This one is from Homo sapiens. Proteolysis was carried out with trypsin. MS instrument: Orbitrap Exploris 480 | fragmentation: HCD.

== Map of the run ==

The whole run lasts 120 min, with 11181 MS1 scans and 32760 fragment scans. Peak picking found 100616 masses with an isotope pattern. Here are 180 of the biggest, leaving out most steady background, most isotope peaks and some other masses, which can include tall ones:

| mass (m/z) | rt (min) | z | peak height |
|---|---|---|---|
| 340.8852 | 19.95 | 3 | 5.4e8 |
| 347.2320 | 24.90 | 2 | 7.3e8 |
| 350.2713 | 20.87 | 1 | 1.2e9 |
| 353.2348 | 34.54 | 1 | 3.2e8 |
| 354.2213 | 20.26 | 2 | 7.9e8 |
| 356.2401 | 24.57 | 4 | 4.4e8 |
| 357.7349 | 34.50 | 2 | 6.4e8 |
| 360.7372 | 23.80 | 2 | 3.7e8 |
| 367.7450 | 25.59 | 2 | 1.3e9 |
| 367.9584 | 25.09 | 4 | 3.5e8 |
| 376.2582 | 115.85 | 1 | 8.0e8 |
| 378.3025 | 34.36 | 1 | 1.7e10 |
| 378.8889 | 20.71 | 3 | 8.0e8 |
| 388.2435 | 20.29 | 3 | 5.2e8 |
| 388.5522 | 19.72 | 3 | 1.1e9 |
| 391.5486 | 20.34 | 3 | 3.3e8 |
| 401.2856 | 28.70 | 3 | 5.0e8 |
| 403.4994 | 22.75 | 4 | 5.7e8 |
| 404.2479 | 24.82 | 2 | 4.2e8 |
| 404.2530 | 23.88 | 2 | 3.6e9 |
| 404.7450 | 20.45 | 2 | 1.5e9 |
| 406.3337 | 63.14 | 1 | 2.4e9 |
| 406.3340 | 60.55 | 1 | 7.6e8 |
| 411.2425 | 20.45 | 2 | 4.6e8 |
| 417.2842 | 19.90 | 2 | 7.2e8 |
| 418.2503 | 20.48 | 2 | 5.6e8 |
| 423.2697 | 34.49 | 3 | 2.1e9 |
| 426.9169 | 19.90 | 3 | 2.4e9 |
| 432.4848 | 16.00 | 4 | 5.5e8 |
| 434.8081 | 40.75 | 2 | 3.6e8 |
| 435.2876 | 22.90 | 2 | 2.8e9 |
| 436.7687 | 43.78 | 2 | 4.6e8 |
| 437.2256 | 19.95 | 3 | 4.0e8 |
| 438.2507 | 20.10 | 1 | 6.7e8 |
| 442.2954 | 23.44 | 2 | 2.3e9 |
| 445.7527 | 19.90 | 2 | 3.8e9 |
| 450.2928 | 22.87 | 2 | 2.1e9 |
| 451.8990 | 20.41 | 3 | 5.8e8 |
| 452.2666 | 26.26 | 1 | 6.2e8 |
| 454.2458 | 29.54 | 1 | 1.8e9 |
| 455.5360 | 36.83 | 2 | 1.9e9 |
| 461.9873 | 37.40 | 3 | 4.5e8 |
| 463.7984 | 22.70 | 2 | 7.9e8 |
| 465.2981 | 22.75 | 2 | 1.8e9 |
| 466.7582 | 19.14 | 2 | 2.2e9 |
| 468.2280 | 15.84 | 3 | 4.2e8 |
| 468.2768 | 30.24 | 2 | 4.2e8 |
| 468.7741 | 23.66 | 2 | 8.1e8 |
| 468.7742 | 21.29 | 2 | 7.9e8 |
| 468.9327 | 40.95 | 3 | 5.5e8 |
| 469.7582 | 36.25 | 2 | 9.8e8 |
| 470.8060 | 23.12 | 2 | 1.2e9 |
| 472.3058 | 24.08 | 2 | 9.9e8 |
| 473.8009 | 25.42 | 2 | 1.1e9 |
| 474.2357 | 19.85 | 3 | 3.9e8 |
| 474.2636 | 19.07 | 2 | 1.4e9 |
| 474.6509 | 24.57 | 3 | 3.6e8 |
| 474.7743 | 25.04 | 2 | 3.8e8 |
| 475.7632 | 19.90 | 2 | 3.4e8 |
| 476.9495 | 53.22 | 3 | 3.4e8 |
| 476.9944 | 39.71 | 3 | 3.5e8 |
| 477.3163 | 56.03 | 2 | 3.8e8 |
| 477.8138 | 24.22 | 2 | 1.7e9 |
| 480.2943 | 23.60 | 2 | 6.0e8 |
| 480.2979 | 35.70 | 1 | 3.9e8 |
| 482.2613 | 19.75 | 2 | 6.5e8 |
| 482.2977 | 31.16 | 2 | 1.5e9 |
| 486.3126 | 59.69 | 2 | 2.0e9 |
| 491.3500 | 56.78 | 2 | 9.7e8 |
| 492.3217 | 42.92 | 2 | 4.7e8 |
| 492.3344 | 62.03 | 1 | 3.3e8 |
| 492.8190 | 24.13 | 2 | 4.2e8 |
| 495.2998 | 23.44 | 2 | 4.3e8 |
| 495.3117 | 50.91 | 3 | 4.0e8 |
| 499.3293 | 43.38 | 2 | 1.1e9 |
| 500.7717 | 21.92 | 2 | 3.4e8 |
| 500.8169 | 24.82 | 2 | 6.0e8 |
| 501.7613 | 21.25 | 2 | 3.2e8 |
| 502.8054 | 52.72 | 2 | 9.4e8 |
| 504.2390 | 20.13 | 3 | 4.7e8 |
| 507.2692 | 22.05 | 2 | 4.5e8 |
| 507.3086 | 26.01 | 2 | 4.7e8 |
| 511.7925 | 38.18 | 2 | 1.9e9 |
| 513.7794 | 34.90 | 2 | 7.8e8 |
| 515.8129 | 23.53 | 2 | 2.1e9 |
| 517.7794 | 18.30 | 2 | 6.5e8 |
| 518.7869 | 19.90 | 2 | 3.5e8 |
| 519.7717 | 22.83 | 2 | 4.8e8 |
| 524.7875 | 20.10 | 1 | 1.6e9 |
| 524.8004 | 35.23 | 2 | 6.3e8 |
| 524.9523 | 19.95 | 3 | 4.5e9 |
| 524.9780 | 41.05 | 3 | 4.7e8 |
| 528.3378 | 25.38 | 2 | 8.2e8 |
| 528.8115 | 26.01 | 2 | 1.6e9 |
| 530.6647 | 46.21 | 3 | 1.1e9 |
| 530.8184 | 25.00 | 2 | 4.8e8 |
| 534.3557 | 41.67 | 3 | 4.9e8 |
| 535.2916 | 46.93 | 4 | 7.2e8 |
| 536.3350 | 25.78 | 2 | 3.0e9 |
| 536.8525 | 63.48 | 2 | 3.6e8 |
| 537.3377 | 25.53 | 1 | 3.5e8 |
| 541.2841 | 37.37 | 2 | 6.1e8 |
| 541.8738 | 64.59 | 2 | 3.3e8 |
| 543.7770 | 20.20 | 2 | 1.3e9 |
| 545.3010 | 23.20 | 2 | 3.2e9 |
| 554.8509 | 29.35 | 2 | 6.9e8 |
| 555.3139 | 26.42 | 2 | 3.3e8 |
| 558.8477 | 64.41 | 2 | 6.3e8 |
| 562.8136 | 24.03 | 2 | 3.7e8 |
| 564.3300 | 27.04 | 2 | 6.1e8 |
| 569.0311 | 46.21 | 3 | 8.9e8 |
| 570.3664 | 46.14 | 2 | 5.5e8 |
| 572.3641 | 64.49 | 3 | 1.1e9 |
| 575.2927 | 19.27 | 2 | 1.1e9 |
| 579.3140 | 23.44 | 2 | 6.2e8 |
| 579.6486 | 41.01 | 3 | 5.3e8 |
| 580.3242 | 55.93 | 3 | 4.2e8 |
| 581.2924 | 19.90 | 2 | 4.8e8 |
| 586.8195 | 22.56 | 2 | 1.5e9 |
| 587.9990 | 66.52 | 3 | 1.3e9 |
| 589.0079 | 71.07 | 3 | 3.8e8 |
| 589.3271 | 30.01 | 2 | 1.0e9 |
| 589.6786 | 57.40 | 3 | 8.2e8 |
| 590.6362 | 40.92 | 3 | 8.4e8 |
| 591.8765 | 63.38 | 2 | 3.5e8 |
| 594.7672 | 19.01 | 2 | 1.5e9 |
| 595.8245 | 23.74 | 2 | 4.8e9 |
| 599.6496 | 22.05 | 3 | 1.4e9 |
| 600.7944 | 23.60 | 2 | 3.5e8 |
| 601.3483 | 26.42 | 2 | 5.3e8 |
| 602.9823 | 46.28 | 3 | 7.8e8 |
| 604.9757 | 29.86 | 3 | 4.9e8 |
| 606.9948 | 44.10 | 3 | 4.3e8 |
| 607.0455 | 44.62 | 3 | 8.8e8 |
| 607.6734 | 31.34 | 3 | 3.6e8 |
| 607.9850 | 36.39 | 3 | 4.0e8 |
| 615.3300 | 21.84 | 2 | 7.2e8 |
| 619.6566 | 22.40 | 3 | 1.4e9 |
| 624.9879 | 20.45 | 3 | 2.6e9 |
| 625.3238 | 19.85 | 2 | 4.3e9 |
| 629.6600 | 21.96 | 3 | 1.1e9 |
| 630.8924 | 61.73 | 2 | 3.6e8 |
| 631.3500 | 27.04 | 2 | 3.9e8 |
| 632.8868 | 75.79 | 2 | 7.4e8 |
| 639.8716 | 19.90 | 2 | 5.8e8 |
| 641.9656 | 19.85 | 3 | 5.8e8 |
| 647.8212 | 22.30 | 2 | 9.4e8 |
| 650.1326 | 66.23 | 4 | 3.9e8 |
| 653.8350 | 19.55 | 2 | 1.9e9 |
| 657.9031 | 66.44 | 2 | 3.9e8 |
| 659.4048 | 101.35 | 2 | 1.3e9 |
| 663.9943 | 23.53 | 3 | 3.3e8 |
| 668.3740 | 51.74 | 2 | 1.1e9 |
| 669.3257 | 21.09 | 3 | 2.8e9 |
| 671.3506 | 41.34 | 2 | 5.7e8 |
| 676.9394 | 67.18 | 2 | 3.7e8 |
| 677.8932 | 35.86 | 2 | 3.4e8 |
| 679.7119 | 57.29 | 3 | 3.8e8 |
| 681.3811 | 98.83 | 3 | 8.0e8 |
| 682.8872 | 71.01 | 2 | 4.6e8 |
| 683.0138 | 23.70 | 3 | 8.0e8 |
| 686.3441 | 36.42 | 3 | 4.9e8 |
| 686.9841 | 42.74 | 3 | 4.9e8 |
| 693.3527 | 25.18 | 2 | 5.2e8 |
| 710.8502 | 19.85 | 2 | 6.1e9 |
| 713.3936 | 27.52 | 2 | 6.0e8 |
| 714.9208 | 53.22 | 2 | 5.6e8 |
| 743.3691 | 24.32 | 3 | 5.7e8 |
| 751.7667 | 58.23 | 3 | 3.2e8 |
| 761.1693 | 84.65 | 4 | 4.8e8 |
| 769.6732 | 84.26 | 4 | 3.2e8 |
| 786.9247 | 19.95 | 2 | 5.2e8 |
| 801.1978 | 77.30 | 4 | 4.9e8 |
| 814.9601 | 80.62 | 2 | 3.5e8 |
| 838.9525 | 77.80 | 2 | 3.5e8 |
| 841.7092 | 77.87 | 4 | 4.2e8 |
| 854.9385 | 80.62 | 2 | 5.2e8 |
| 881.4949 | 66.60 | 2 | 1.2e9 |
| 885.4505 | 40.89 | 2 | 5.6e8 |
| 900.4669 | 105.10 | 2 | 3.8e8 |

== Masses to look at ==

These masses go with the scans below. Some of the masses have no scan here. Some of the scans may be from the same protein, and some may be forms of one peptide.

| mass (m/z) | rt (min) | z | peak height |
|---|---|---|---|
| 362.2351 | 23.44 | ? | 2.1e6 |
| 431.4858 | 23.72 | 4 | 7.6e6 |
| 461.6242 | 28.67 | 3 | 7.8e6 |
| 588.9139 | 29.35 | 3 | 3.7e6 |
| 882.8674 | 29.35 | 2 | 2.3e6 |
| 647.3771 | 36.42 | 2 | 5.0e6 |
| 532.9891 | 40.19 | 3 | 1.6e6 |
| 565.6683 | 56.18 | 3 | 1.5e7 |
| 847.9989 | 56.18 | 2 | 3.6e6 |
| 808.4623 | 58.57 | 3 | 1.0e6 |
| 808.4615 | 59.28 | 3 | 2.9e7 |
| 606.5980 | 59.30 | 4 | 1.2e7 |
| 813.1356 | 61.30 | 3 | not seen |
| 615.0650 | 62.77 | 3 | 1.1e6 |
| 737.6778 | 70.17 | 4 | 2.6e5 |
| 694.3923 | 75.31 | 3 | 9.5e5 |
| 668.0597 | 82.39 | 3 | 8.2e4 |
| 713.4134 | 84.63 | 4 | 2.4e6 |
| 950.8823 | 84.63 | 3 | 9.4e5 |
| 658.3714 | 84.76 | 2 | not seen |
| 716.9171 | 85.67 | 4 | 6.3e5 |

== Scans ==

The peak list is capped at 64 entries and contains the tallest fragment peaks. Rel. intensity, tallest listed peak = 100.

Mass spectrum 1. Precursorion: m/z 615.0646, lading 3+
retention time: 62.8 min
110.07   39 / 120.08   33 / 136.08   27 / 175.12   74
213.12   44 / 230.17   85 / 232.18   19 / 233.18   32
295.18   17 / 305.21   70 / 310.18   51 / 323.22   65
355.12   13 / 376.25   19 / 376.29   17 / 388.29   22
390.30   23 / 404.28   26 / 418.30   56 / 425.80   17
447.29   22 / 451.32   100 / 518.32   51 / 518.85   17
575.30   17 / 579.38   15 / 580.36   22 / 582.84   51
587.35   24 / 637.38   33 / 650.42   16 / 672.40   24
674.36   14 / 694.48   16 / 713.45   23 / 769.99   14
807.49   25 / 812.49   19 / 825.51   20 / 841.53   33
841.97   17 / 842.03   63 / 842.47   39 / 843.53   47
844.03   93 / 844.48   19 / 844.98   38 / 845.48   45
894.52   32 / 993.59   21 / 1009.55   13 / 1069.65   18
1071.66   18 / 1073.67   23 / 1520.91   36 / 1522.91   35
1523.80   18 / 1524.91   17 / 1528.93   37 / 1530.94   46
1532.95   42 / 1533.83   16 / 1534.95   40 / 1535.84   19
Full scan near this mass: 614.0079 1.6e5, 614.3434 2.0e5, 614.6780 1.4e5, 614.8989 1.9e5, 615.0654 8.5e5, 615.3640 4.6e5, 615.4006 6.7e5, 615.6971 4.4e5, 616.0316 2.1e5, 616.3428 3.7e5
Marked peaks:
ion	m/z
whole tag	305.21
a1	390.30
b1	418.30
b2^2	425.80
y1	451.32
b4^2	518.85
y2	580.36
y3	637.38
y8^2	713.45
y5	807.49
y6	894.52
y7	993.59
Top candidate: (+304.21)-IK(+304.21)VSGLGEK(+304.21)
Reliability: confident
Also possible: none in contention
From: Filamin-A (FLNA, P21333)

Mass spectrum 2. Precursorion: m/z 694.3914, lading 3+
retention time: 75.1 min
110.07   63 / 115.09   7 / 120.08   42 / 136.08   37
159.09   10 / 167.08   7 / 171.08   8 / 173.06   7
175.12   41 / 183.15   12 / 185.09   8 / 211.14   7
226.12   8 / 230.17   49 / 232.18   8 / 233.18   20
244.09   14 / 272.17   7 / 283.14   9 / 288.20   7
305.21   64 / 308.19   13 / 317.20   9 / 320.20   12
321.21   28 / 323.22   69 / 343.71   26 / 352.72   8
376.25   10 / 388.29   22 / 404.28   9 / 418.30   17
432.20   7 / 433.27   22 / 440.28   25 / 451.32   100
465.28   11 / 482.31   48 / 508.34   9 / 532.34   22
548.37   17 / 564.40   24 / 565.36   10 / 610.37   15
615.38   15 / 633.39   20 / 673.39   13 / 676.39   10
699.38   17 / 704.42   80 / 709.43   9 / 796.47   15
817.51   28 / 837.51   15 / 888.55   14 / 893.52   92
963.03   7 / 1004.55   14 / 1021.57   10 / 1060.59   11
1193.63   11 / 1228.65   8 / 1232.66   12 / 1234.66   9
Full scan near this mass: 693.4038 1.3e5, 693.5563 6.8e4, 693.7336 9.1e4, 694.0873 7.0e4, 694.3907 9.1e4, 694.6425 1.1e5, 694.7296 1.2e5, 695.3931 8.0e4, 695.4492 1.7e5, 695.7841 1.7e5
Marked peaks:
ion	m/z
y1	175.12
int. AGD	244.09
y2	288.20
whole tag	305.21
b1	433.27
y4-NH3	465.28
y4	482.31
b2	532.34
y5	610.37
b3-H2O	615.38
b3	633.39
b4	704.42
y6	709.43
y7	796.47
b5	817.51
b6	888.55
y8	893.52
y9-NH3	1004.55
y9	1021.57
b8	1060.59
y11	1193.63
Top candidate: (+304.21)-QVTALAGDQPSVQPPLR
Reliability: confident
Also possible: none in contention
From: Filamin-A (FLNA, P21333)

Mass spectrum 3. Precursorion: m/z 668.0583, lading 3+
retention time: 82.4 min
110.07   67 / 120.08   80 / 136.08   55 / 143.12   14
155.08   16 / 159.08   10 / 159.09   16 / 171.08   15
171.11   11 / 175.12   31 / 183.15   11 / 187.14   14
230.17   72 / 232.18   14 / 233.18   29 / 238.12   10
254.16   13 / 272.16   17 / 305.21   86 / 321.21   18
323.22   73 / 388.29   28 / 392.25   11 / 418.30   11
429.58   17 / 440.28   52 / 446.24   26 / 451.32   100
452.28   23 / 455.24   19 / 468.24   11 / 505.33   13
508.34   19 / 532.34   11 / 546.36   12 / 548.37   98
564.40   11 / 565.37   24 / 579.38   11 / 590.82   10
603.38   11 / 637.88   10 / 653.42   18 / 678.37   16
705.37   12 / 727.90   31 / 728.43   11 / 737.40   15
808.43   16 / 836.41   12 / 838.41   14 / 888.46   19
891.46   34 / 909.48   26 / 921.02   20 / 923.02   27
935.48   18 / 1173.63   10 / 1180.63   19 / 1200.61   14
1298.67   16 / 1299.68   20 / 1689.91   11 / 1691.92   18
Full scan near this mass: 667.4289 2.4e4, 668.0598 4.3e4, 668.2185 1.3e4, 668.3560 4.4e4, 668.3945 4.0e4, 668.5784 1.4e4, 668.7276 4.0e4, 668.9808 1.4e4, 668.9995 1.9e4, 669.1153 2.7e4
Marked peaks: no ion series assigned
Top candidate: not identified

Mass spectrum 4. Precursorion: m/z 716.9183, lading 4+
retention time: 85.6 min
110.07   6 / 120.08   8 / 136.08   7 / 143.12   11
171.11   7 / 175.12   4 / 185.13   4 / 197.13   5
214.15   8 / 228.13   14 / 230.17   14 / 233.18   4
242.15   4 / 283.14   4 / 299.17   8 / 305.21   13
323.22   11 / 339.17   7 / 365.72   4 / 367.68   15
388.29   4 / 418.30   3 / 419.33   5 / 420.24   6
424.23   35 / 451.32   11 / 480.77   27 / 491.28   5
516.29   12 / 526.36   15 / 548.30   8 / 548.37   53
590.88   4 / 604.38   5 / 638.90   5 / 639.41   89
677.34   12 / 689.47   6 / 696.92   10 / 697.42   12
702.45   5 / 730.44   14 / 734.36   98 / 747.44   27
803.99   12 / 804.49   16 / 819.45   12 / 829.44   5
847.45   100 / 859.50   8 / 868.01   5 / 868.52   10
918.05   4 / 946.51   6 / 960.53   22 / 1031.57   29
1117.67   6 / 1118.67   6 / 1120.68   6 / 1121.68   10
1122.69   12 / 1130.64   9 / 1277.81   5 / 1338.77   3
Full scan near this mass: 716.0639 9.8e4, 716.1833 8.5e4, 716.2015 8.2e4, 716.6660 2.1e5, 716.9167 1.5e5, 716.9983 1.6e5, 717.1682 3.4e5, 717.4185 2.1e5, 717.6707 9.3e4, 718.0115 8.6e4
Marked peaks:
ion	m/z
int. GL-CO	143.12
int. GL	171.11
int. LA	185.13
int. QI-CO	214.15
int. VQ	228.13
int. QI	242.15
int. AVQ	299.17
whole tag	305.21
b1	420.24
y1	451.32
b2	491.28
b3	548.30
y2	548.37
y5^2	590.88
y6^2	639.41
b4	677.34
y7^2	696.92
y7^2 iso1	697.42
int. PE(+14.02)GK(+304.21)	730.44
b5	734.36
y8^2	747.44
y9^2	803.99
y9^2 iso1	804.49
a6	819.45
b6-H2O	829.44
b6	847.45
y10-NH3^2	859.50
y10^2	868.01
y10^2 iso1	868.52
b7	960.53
b8	1031.57
b9	1130.64
y6	1277.81
Top candidate: (+304.21)-DAGEGLLAVQITDPE(+14.02)GK(+304.21)PK(+304.21)
Reliability: possible
Also possible: none in contention
From: Filamin-A (FLNA, P21333), if the peptide is right

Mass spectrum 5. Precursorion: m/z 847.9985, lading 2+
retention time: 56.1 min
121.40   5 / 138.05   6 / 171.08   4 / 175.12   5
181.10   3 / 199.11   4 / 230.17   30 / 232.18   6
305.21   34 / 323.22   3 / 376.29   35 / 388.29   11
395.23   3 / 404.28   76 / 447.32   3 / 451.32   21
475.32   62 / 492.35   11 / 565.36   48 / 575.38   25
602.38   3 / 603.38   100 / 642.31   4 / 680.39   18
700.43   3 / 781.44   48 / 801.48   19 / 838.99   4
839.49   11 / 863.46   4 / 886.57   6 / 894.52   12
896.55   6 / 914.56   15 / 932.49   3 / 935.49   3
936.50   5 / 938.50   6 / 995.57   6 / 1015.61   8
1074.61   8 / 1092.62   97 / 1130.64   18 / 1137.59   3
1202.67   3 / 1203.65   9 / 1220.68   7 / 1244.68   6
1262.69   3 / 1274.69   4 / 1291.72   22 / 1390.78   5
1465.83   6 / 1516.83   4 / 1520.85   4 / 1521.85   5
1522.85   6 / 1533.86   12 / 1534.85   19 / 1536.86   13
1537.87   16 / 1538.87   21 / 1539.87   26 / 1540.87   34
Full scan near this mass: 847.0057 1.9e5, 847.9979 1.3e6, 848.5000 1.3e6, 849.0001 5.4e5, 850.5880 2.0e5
Marked peaks:
ion	m/z
int. PT-H2O	181.10
int. PT	199.11
whole tag	305.21
a1	376.29
b1	404.28
a2	447.32
y1	451.32
b2	475.32
y2	565.36
a3	575.38
b3	603.38
int. PTITDN	642.31
y3	680.39
b4	700.43
y4	781.44
b5	801.48
p-H2O^2	838.99
p-NH3^2	839.49
a6	886.57
y5	894.52
b6-H2O	896.55
b6	914.56
y6	995.57
b7	1015.61
y7-H2O	1074.61
y7	1092.62
b8	1130.64
y8-H2O	1202.67
y8-NH3	1203.65
y8	1220.68
b9	1244.68
y9-NH3	1274.69
y9	1291.72
Top candidate: (+304.21)-VAQPTITDNK(+304.21)
Reliability: confident
Also possible: none in contention
From: Filamin-A (FLNA, P21333)

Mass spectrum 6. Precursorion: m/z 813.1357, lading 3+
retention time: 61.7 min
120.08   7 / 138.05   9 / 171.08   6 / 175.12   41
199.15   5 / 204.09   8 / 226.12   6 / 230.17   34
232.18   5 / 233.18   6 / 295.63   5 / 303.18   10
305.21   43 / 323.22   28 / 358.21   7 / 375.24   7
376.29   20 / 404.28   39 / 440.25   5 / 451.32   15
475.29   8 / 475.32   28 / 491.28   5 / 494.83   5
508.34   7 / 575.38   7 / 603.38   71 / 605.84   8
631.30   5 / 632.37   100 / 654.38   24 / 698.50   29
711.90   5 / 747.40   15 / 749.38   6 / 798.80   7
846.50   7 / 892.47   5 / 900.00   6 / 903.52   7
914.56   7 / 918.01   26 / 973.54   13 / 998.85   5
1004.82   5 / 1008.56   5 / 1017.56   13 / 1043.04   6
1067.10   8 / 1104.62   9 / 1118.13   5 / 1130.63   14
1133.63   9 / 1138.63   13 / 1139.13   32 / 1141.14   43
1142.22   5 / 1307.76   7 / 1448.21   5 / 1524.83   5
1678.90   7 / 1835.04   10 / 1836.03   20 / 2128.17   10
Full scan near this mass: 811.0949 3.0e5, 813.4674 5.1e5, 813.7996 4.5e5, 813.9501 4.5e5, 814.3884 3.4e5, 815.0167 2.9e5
Marked peaks: no ion series assigned
Top candidate: none found

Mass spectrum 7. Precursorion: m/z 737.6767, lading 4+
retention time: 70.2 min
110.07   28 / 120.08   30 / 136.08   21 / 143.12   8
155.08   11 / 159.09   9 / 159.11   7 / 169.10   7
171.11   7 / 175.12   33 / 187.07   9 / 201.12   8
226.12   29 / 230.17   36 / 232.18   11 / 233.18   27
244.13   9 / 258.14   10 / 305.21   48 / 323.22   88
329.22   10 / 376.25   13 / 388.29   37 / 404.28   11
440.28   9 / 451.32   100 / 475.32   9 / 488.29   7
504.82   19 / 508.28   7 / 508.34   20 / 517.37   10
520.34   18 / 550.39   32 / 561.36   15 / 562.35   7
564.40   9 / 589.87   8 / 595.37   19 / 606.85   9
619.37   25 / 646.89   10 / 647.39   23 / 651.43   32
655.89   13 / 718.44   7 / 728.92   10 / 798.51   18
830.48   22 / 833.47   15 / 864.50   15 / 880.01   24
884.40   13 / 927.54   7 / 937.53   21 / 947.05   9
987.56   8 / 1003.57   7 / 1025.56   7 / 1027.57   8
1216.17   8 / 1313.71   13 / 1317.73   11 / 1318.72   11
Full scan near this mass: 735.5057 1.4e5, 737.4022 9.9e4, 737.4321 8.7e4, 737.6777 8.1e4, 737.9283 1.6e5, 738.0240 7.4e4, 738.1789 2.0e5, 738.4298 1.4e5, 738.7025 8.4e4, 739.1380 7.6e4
Marked peaks:
ion	m/z
immonium F	120.08
a2	159.11
b2-H2O	169.10
b3-H2O	226.12
b3	244.13
int. SGL	258.14
whole tag	305.21
y1	451.32
b7^2	488.29
y2	550.39
int. GEK(+304.21)	619.37
y3	651.43
int. GEK(+304.21)V	718.44
y4	798.51
y9^2	830.48
y15^3	864.50
y10^2	880.01
y5	927.54
y11^2	937.53
b13^2	947.05
Top candidate: VSGLGEK(+304.21)VDVGK(+304.21)DQEFTVK(+304.21)
Reliability: confident
Also possible: none in contention
From: Filamin-A (FLNA, P21333)

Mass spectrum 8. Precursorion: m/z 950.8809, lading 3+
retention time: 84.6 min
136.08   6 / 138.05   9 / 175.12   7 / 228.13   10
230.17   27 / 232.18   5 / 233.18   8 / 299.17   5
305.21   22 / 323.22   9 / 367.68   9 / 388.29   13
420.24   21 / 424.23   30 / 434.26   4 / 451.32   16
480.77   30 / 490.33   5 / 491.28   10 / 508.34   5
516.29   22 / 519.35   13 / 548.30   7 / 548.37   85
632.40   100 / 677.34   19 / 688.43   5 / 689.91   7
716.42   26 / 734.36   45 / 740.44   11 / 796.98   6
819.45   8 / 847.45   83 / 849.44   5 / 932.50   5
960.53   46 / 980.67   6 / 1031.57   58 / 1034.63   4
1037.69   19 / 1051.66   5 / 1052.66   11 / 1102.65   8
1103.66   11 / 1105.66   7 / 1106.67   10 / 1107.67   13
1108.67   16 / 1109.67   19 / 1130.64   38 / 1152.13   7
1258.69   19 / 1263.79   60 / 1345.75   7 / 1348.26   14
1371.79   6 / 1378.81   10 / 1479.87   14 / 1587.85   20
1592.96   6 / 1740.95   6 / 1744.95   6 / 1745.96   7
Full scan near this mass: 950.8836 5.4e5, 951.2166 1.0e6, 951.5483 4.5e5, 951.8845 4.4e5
Marked peaks:
ion	m/z
int. VQ	228.13
int. AVQ	299.17
whole tag	305.21
b1	420.24
y1	451.32
int. GK(+304.21)	490.33
b2	491.28
y4^2	519.35
b3	548.30
y2	548.37
y6^2	632.40
b4	677.34
y7^2	689.91
int. PEGK(+304.21)	716.42
b5	734.36
y8^2	740.44
y9^2	796.98
a6	819.45
b6	847.45
b7	960.53
y3	980.67
b8	1031.57
y4	1037.69
b9	1130.64
b17^2	1152.13
b10	1258.69
y6	1263.79
b11	1371.79
y7	1378.81
y8	1479.87
b13	1587.85
Top candidate: (+304.21)-DAGEGLLAVQITDPEGK(+304.21)PK(+304.21)
Reliability: confident
Also possible: none in contention
From: Filamin-A (FLNA, P21333)

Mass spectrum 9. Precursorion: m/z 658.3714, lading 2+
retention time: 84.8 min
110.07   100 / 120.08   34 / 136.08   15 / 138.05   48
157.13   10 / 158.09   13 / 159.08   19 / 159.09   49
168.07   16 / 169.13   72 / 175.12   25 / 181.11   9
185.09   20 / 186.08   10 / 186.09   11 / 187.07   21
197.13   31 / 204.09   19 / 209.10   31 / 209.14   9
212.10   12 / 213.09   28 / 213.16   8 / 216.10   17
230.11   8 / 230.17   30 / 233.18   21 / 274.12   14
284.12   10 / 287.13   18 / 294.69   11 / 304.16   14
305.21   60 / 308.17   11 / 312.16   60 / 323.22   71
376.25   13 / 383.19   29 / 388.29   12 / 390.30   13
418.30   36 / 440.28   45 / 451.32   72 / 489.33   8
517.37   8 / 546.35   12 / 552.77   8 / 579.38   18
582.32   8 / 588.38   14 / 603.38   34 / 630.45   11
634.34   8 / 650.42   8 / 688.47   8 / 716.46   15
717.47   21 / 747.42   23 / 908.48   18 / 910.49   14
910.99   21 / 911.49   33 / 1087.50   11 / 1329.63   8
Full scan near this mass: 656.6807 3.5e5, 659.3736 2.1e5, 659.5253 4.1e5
Marked peaks: no ion series assigned
Top candidate: no reliable match

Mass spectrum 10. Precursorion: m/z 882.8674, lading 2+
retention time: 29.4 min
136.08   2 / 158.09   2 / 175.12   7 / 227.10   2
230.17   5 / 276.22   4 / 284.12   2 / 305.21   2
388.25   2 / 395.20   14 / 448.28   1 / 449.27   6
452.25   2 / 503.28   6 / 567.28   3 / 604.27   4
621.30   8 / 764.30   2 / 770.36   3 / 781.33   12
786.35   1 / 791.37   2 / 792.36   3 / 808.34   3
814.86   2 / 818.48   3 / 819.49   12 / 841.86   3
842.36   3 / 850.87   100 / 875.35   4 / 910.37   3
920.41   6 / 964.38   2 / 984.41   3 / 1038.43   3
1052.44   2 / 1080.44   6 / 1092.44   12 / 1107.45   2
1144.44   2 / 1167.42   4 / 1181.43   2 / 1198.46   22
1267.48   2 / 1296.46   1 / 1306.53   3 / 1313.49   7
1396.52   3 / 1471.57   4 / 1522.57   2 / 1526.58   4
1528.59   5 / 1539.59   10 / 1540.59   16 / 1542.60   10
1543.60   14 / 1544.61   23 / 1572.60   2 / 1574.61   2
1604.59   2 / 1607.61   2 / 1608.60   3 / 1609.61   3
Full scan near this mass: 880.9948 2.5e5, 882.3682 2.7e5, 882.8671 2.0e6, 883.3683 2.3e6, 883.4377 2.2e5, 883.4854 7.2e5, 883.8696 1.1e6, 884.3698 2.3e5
Marked peaks:
ion	m/z
immonium Y	136.08
y1-NH3	158.09
y1	175.12
int. PEG	284.12
whole tag	305.21
y3	395.20
b1	452.25
b2-CH4SO	503.28
b2	567.28
y5-NH3	604.27
y5	621.30
y6-NH3	764.30
y6	781.33
b4-CH4SO	791.37
p-CH4SO^2	850.87
y7	910.37
b5-CH4SO	920.41
b5	984.41
y8	1038.43
b6-CH4SO	1080.44
b6	1144.44
y9-NH3	1181.43
y9	1198.46
y10-NH3	1296.46
b8-CH4SO	1306.53
y10	1313.49
b10-H2O	1572.60
Top candidate: (+304.21)-M(+15.99)DC(+57.02)QEC(+57.02)PEGYR
Reliability: confident
Also possible: none in contention
From: Filamin-A (FLNA, P21333)

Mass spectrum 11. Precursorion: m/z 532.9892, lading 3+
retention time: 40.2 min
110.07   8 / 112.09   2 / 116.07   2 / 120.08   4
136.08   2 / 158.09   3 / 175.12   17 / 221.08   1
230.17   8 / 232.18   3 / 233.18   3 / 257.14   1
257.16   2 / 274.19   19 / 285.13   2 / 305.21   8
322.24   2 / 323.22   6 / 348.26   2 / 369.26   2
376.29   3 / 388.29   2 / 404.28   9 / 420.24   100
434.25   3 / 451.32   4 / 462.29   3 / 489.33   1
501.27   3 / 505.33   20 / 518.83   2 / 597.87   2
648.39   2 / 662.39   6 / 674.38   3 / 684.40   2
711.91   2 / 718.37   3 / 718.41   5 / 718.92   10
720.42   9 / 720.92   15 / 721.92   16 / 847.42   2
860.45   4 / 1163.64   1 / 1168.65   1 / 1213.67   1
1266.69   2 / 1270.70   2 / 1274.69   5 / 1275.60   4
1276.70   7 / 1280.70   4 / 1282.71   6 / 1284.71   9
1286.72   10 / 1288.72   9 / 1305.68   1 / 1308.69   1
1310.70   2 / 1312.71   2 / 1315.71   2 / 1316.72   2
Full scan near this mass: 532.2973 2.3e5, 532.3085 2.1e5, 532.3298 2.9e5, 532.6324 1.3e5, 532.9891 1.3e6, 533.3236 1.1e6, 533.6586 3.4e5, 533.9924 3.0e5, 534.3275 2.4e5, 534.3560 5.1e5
Marked peaks:
ion	m/z
immonium R-NH3	112.09
y1-NH3	158.09
y1	175.12
y2-NH3	257.16
y2	274.19
whole tag	305.21
b1^2	369.26
b3^2	462.29
b4^2	518.83
b6^2	597.87
b7^2	662.39
y6	674.38
y8	860.45
Top candidate: (+304.21)-K(+304.21)GEITGEVR
Reliability: possible
Also possible: (+304.21)-K(+304.21)GELTGEVR (possible)
From: Filamin-A (FLNA, P21333) (or a close relative)

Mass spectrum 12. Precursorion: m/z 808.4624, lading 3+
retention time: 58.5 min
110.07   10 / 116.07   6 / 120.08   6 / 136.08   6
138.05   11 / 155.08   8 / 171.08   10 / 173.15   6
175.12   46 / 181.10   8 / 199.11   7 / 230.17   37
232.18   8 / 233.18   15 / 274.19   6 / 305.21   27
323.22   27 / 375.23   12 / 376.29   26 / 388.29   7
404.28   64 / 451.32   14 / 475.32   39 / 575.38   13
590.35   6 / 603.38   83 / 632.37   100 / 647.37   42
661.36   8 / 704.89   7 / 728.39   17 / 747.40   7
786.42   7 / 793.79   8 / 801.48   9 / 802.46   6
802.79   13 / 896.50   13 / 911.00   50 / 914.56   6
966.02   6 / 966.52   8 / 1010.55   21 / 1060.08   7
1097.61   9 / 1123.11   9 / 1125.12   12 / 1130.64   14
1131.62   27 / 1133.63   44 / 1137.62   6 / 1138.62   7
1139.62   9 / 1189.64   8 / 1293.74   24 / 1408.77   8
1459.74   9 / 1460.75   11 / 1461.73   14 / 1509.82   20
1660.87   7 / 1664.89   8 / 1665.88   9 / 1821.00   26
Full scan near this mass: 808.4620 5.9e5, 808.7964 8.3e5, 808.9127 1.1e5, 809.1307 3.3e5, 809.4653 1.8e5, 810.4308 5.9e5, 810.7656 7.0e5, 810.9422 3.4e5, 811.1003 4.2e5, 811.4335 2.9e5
Against scan 5, this peptide measures about 728.38 Da heavier. The peaks in common include scan 5's b1, b2, b3, b5, b6 and b8. Shifted by that mass: that scan's y2 to 1293.74 (y9 here), y3 to 1408.77 (y10 here), y4 to 1509.82 (y11 here), y7 to 1821.00 (y14 here).
Marked peaks:
ion	m/z
y1	175.12
int. PT-H2O	181.10
int. PT	199.11
y2	274.19
whole tag	305.21
y3	375.23
a1	376.29
b1	404.28
b2	475.32
a3	575.38
y8^2	590.35
b3	603.38
y6	632.37
y9^2	647.37
y10^2	704.89
y7	747.40
b5	801.48
p-H2O^3	802.46
p-NH3^3	802.79
b11^2	896.50
y14^2	911.00
b6	914.56
y15-H2O^2	966.02
y15-H2O^2 iso1	966.52
y16^2	1010.55
b8	1130.64
y9	1293.74
y10	1408.77
y11	1509.82
y14	1821.00
Top candidate: (+304.21)-VAQPTITDNK(+304.21)DGTVTVR
Reliability: confident
Also possible: none in contention
From: Filamin-A (FLNA, P21333)

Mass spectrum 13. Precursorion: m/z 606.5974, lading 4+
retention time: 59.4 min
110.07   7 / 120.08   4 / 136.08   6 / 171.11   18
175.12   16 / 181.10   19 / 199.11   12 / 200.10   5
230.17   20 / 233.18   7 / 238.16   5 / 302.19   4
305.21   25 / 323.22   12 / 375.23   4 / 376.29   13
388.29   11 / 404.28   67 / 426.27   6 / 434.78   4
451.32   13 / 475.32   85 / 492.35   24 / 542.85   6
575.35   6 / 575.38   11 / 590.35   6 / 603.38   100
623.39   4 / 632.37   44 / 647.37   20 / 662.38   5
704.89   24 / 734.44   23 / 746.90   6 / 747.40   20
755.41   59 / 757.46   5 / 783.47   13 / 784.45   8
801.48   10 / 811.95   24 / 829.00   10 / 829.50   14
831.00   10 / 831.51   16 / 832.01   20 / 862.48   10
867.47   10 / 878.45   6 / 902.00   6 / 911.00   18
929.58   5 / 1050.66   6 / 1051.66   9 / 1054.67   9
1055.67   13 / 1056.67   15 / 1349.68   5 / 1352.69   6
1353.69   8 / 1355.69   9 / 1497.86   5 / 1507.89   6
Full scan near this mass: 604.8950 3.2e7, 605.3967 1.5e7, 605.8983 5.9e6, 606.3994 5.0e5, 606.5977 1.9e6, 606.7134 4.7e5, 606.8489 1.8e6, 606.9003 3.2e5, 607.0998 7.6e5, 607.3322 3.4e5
The same neutral mass as scan 12, at another charge. Recurring here: that scan's y1, y3, y6, y7, y8^2, y9^2, y10^2 and y14^2.
Marked peaks:
ion	m/z
int. PT-CO	171.11
y1	175.12
int. PT-H2O	181.10
int. PT	199.11
int. AQ	200.10
whole tag	305.21
y3	375.23
a1	376.29
b1	404.28
b2	475.32
y5	575.35
a3	575.38
y8^2	590.35
b3	603.38
y6	632.37
y9^2	647.37
int. DNK(+304.21)	662.38
y10^2	704.89
y11-NH3^2	746.90
y7	747.40
y11^2	755.41
b5-H2O	783.47
b5-NH3	784.45
b5	801.48
y12^2	811.95
y13^2	862.48
y14-H2O^2	902.00
y14^2	911.00
Top candidate: (+304.21)-VAQPTITDNK(+304.21)DGTVTVR
Reliability: confident
Also possible: none in contention
From: Filamin-A (FLNA, P21333)

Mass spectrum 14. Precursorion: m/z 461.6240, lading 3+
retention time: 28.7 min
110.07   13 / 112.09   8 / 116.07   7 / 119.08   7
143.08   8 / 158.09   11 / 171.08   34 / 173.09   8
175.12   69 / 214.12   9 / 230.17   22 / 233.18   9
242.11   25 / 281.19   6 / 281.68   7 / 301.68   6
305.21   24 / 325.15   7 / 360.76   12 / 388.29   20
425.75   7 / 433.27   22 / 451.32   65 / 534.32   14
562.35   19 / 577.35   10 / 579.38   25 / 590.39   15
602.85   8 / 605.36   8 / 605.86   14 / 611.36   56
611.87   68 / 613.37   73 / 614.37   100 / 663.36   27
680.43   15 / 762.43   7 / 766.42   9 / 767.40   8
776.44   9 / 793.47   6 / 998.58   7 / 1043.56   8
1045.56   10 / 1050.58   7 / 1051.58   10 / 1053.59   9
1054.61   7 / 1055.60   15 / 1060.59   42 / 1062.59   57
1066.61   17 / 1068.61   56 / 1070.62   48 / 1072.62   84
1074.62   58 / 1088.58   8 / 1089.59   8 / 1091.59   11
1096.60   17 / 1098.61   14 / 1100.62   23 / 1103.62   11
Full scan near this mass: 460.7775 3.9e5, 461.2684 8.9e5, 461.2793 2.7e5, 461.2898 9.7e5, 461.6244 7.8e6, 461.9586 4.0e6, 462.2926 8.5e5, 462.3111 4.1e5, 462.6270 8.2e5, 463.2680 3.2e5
Marked peaks:
ion	m/z
immonium R-NH3	112.09
y1-NH3	158.09
y1	175.12
whole tag	305.21
y3^2	360.76
b2	433.27
b3	534.32
b4	663.36
Top candidate: (+304.21)-AGTEK(+304.21)LR
Reliability: possible
Also possible: none in contention
From: Gamma-2-syntrophin (SNTG2, Q9NY99), if the peptide is right

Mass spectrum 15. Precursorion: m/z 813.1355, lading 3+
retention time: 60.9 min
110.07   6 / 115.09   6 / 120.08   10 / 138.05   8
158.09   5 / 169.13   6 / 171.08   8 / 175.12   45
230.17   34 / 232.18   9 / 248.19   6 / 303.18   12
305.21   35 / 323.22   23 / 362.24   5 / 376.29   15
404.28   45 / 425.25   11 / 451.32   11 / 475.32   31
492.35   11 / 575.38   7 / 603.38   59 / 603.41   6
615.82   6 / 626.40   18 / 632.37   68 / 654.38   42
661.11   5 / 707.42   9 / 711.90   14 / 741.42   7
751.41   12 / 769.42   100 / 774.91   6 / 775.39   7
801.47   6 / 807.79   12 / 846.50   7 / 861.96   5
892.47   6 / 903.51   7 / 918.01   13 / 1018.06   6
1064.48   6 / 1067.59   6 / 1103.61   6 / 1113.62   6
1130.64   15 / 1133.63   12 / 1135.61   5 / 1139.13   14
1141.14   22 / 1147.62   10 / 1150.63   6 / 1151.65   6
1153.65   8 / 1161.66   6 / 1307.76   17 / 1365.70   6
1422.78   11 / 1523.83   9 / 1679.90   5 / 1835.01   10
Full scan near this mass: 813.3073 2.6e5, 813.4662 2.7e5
Marked peaks: no ion series assigned
Top candidate: no peptide assigned

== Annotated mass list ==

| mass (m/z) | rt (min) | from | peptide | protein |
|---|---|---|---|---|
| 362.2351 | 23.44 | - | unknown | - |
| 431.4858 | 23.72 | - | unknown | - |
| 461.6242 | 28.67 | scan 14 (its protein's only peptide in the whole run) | (+304.21)-AGTEK(+304.21)LR (only a guess) | SNTG2, if the peptide is right (rests on one peptide) |
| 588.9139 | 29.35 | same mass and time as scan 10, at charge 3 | (+304.21)-M(+15.99)DC(+57.02)QEC(+57.02)PEGYR | FLNA |
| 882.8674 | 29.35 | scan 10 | (+304.21)-M(+15.99)DC(+57.02)QEC(+57.02)PEGYR | FLNA |
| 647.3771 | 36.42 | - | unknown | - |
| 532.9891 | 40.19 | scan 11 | (+304.21)-K(+304.21)GEITGEVR (I or L uncertain) | FLNA (or a close relative) |
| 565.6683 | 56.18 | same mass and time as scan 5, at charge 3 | (+304.21)-VAQPTITDNK(+304.21) | FLNA |
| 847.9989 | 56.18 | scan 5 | (+304.21)-VAQPTITDNK(+304.21) | FLNA |
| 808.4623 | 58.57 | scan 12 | (+304.21)-VAQPTITDNK(+304.21)DGTVTVR | FLNA |
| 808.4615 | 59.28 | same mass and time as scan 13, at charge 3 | (+304.21)-VAQPTITDNK(+304.21)DGTVTVR | FLNA |
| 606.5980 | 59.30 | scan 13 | (+304.21)-VAQPTITDNK(+304.21)DGTVTVR | FLNA |
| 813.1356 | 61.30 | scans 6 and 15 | unknown | - |
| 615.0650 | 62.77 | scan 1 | (+304.21)-IK(+304.21)VSGLGEK(+304.21) | FLNA |
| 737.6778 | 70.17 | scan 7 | VSGLGEK(+304.21)VDVGK(+304.21)DQEFTVK(+304.21) | FLNA |
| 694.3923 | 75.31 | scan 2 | (+304.21)-QVTALAGDQPSVQPPLR | FLNA |
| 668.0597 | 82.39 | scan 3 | unknown | - |
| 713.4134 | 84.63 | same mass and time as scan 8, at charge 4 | (+304.21)-DAGEGLLAVQITDPEGK(+304.21)PK(+304.21) | FLNA |
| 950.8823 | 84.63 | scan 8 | (+304.21)-DAGEGLLAVQITDPEGK(+304.21)PK(+304.21) | FLNA |
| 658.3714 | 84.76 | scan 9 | unknown | - |
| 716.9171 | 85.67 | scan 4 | (+304.21)-DAGEGLLAVQITDPE(+14.02)GK(+304.21)PK(+304.21) (uncertain) | FLNA, if the peptide is right |

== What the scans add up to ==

- Scans 1, 2, 5, 7, 8, 10, 11, 12 and 13: 8 peptides of Filamin-A (FLNA, P21333). These scans cover residues 974-994, 1574-1592, 1737-1753, 1801-1809, 1815-1831 and 2474-2484 of its 2647 residues. 1 of the peptides could also come from a close relative. Scan 4 may belong here too.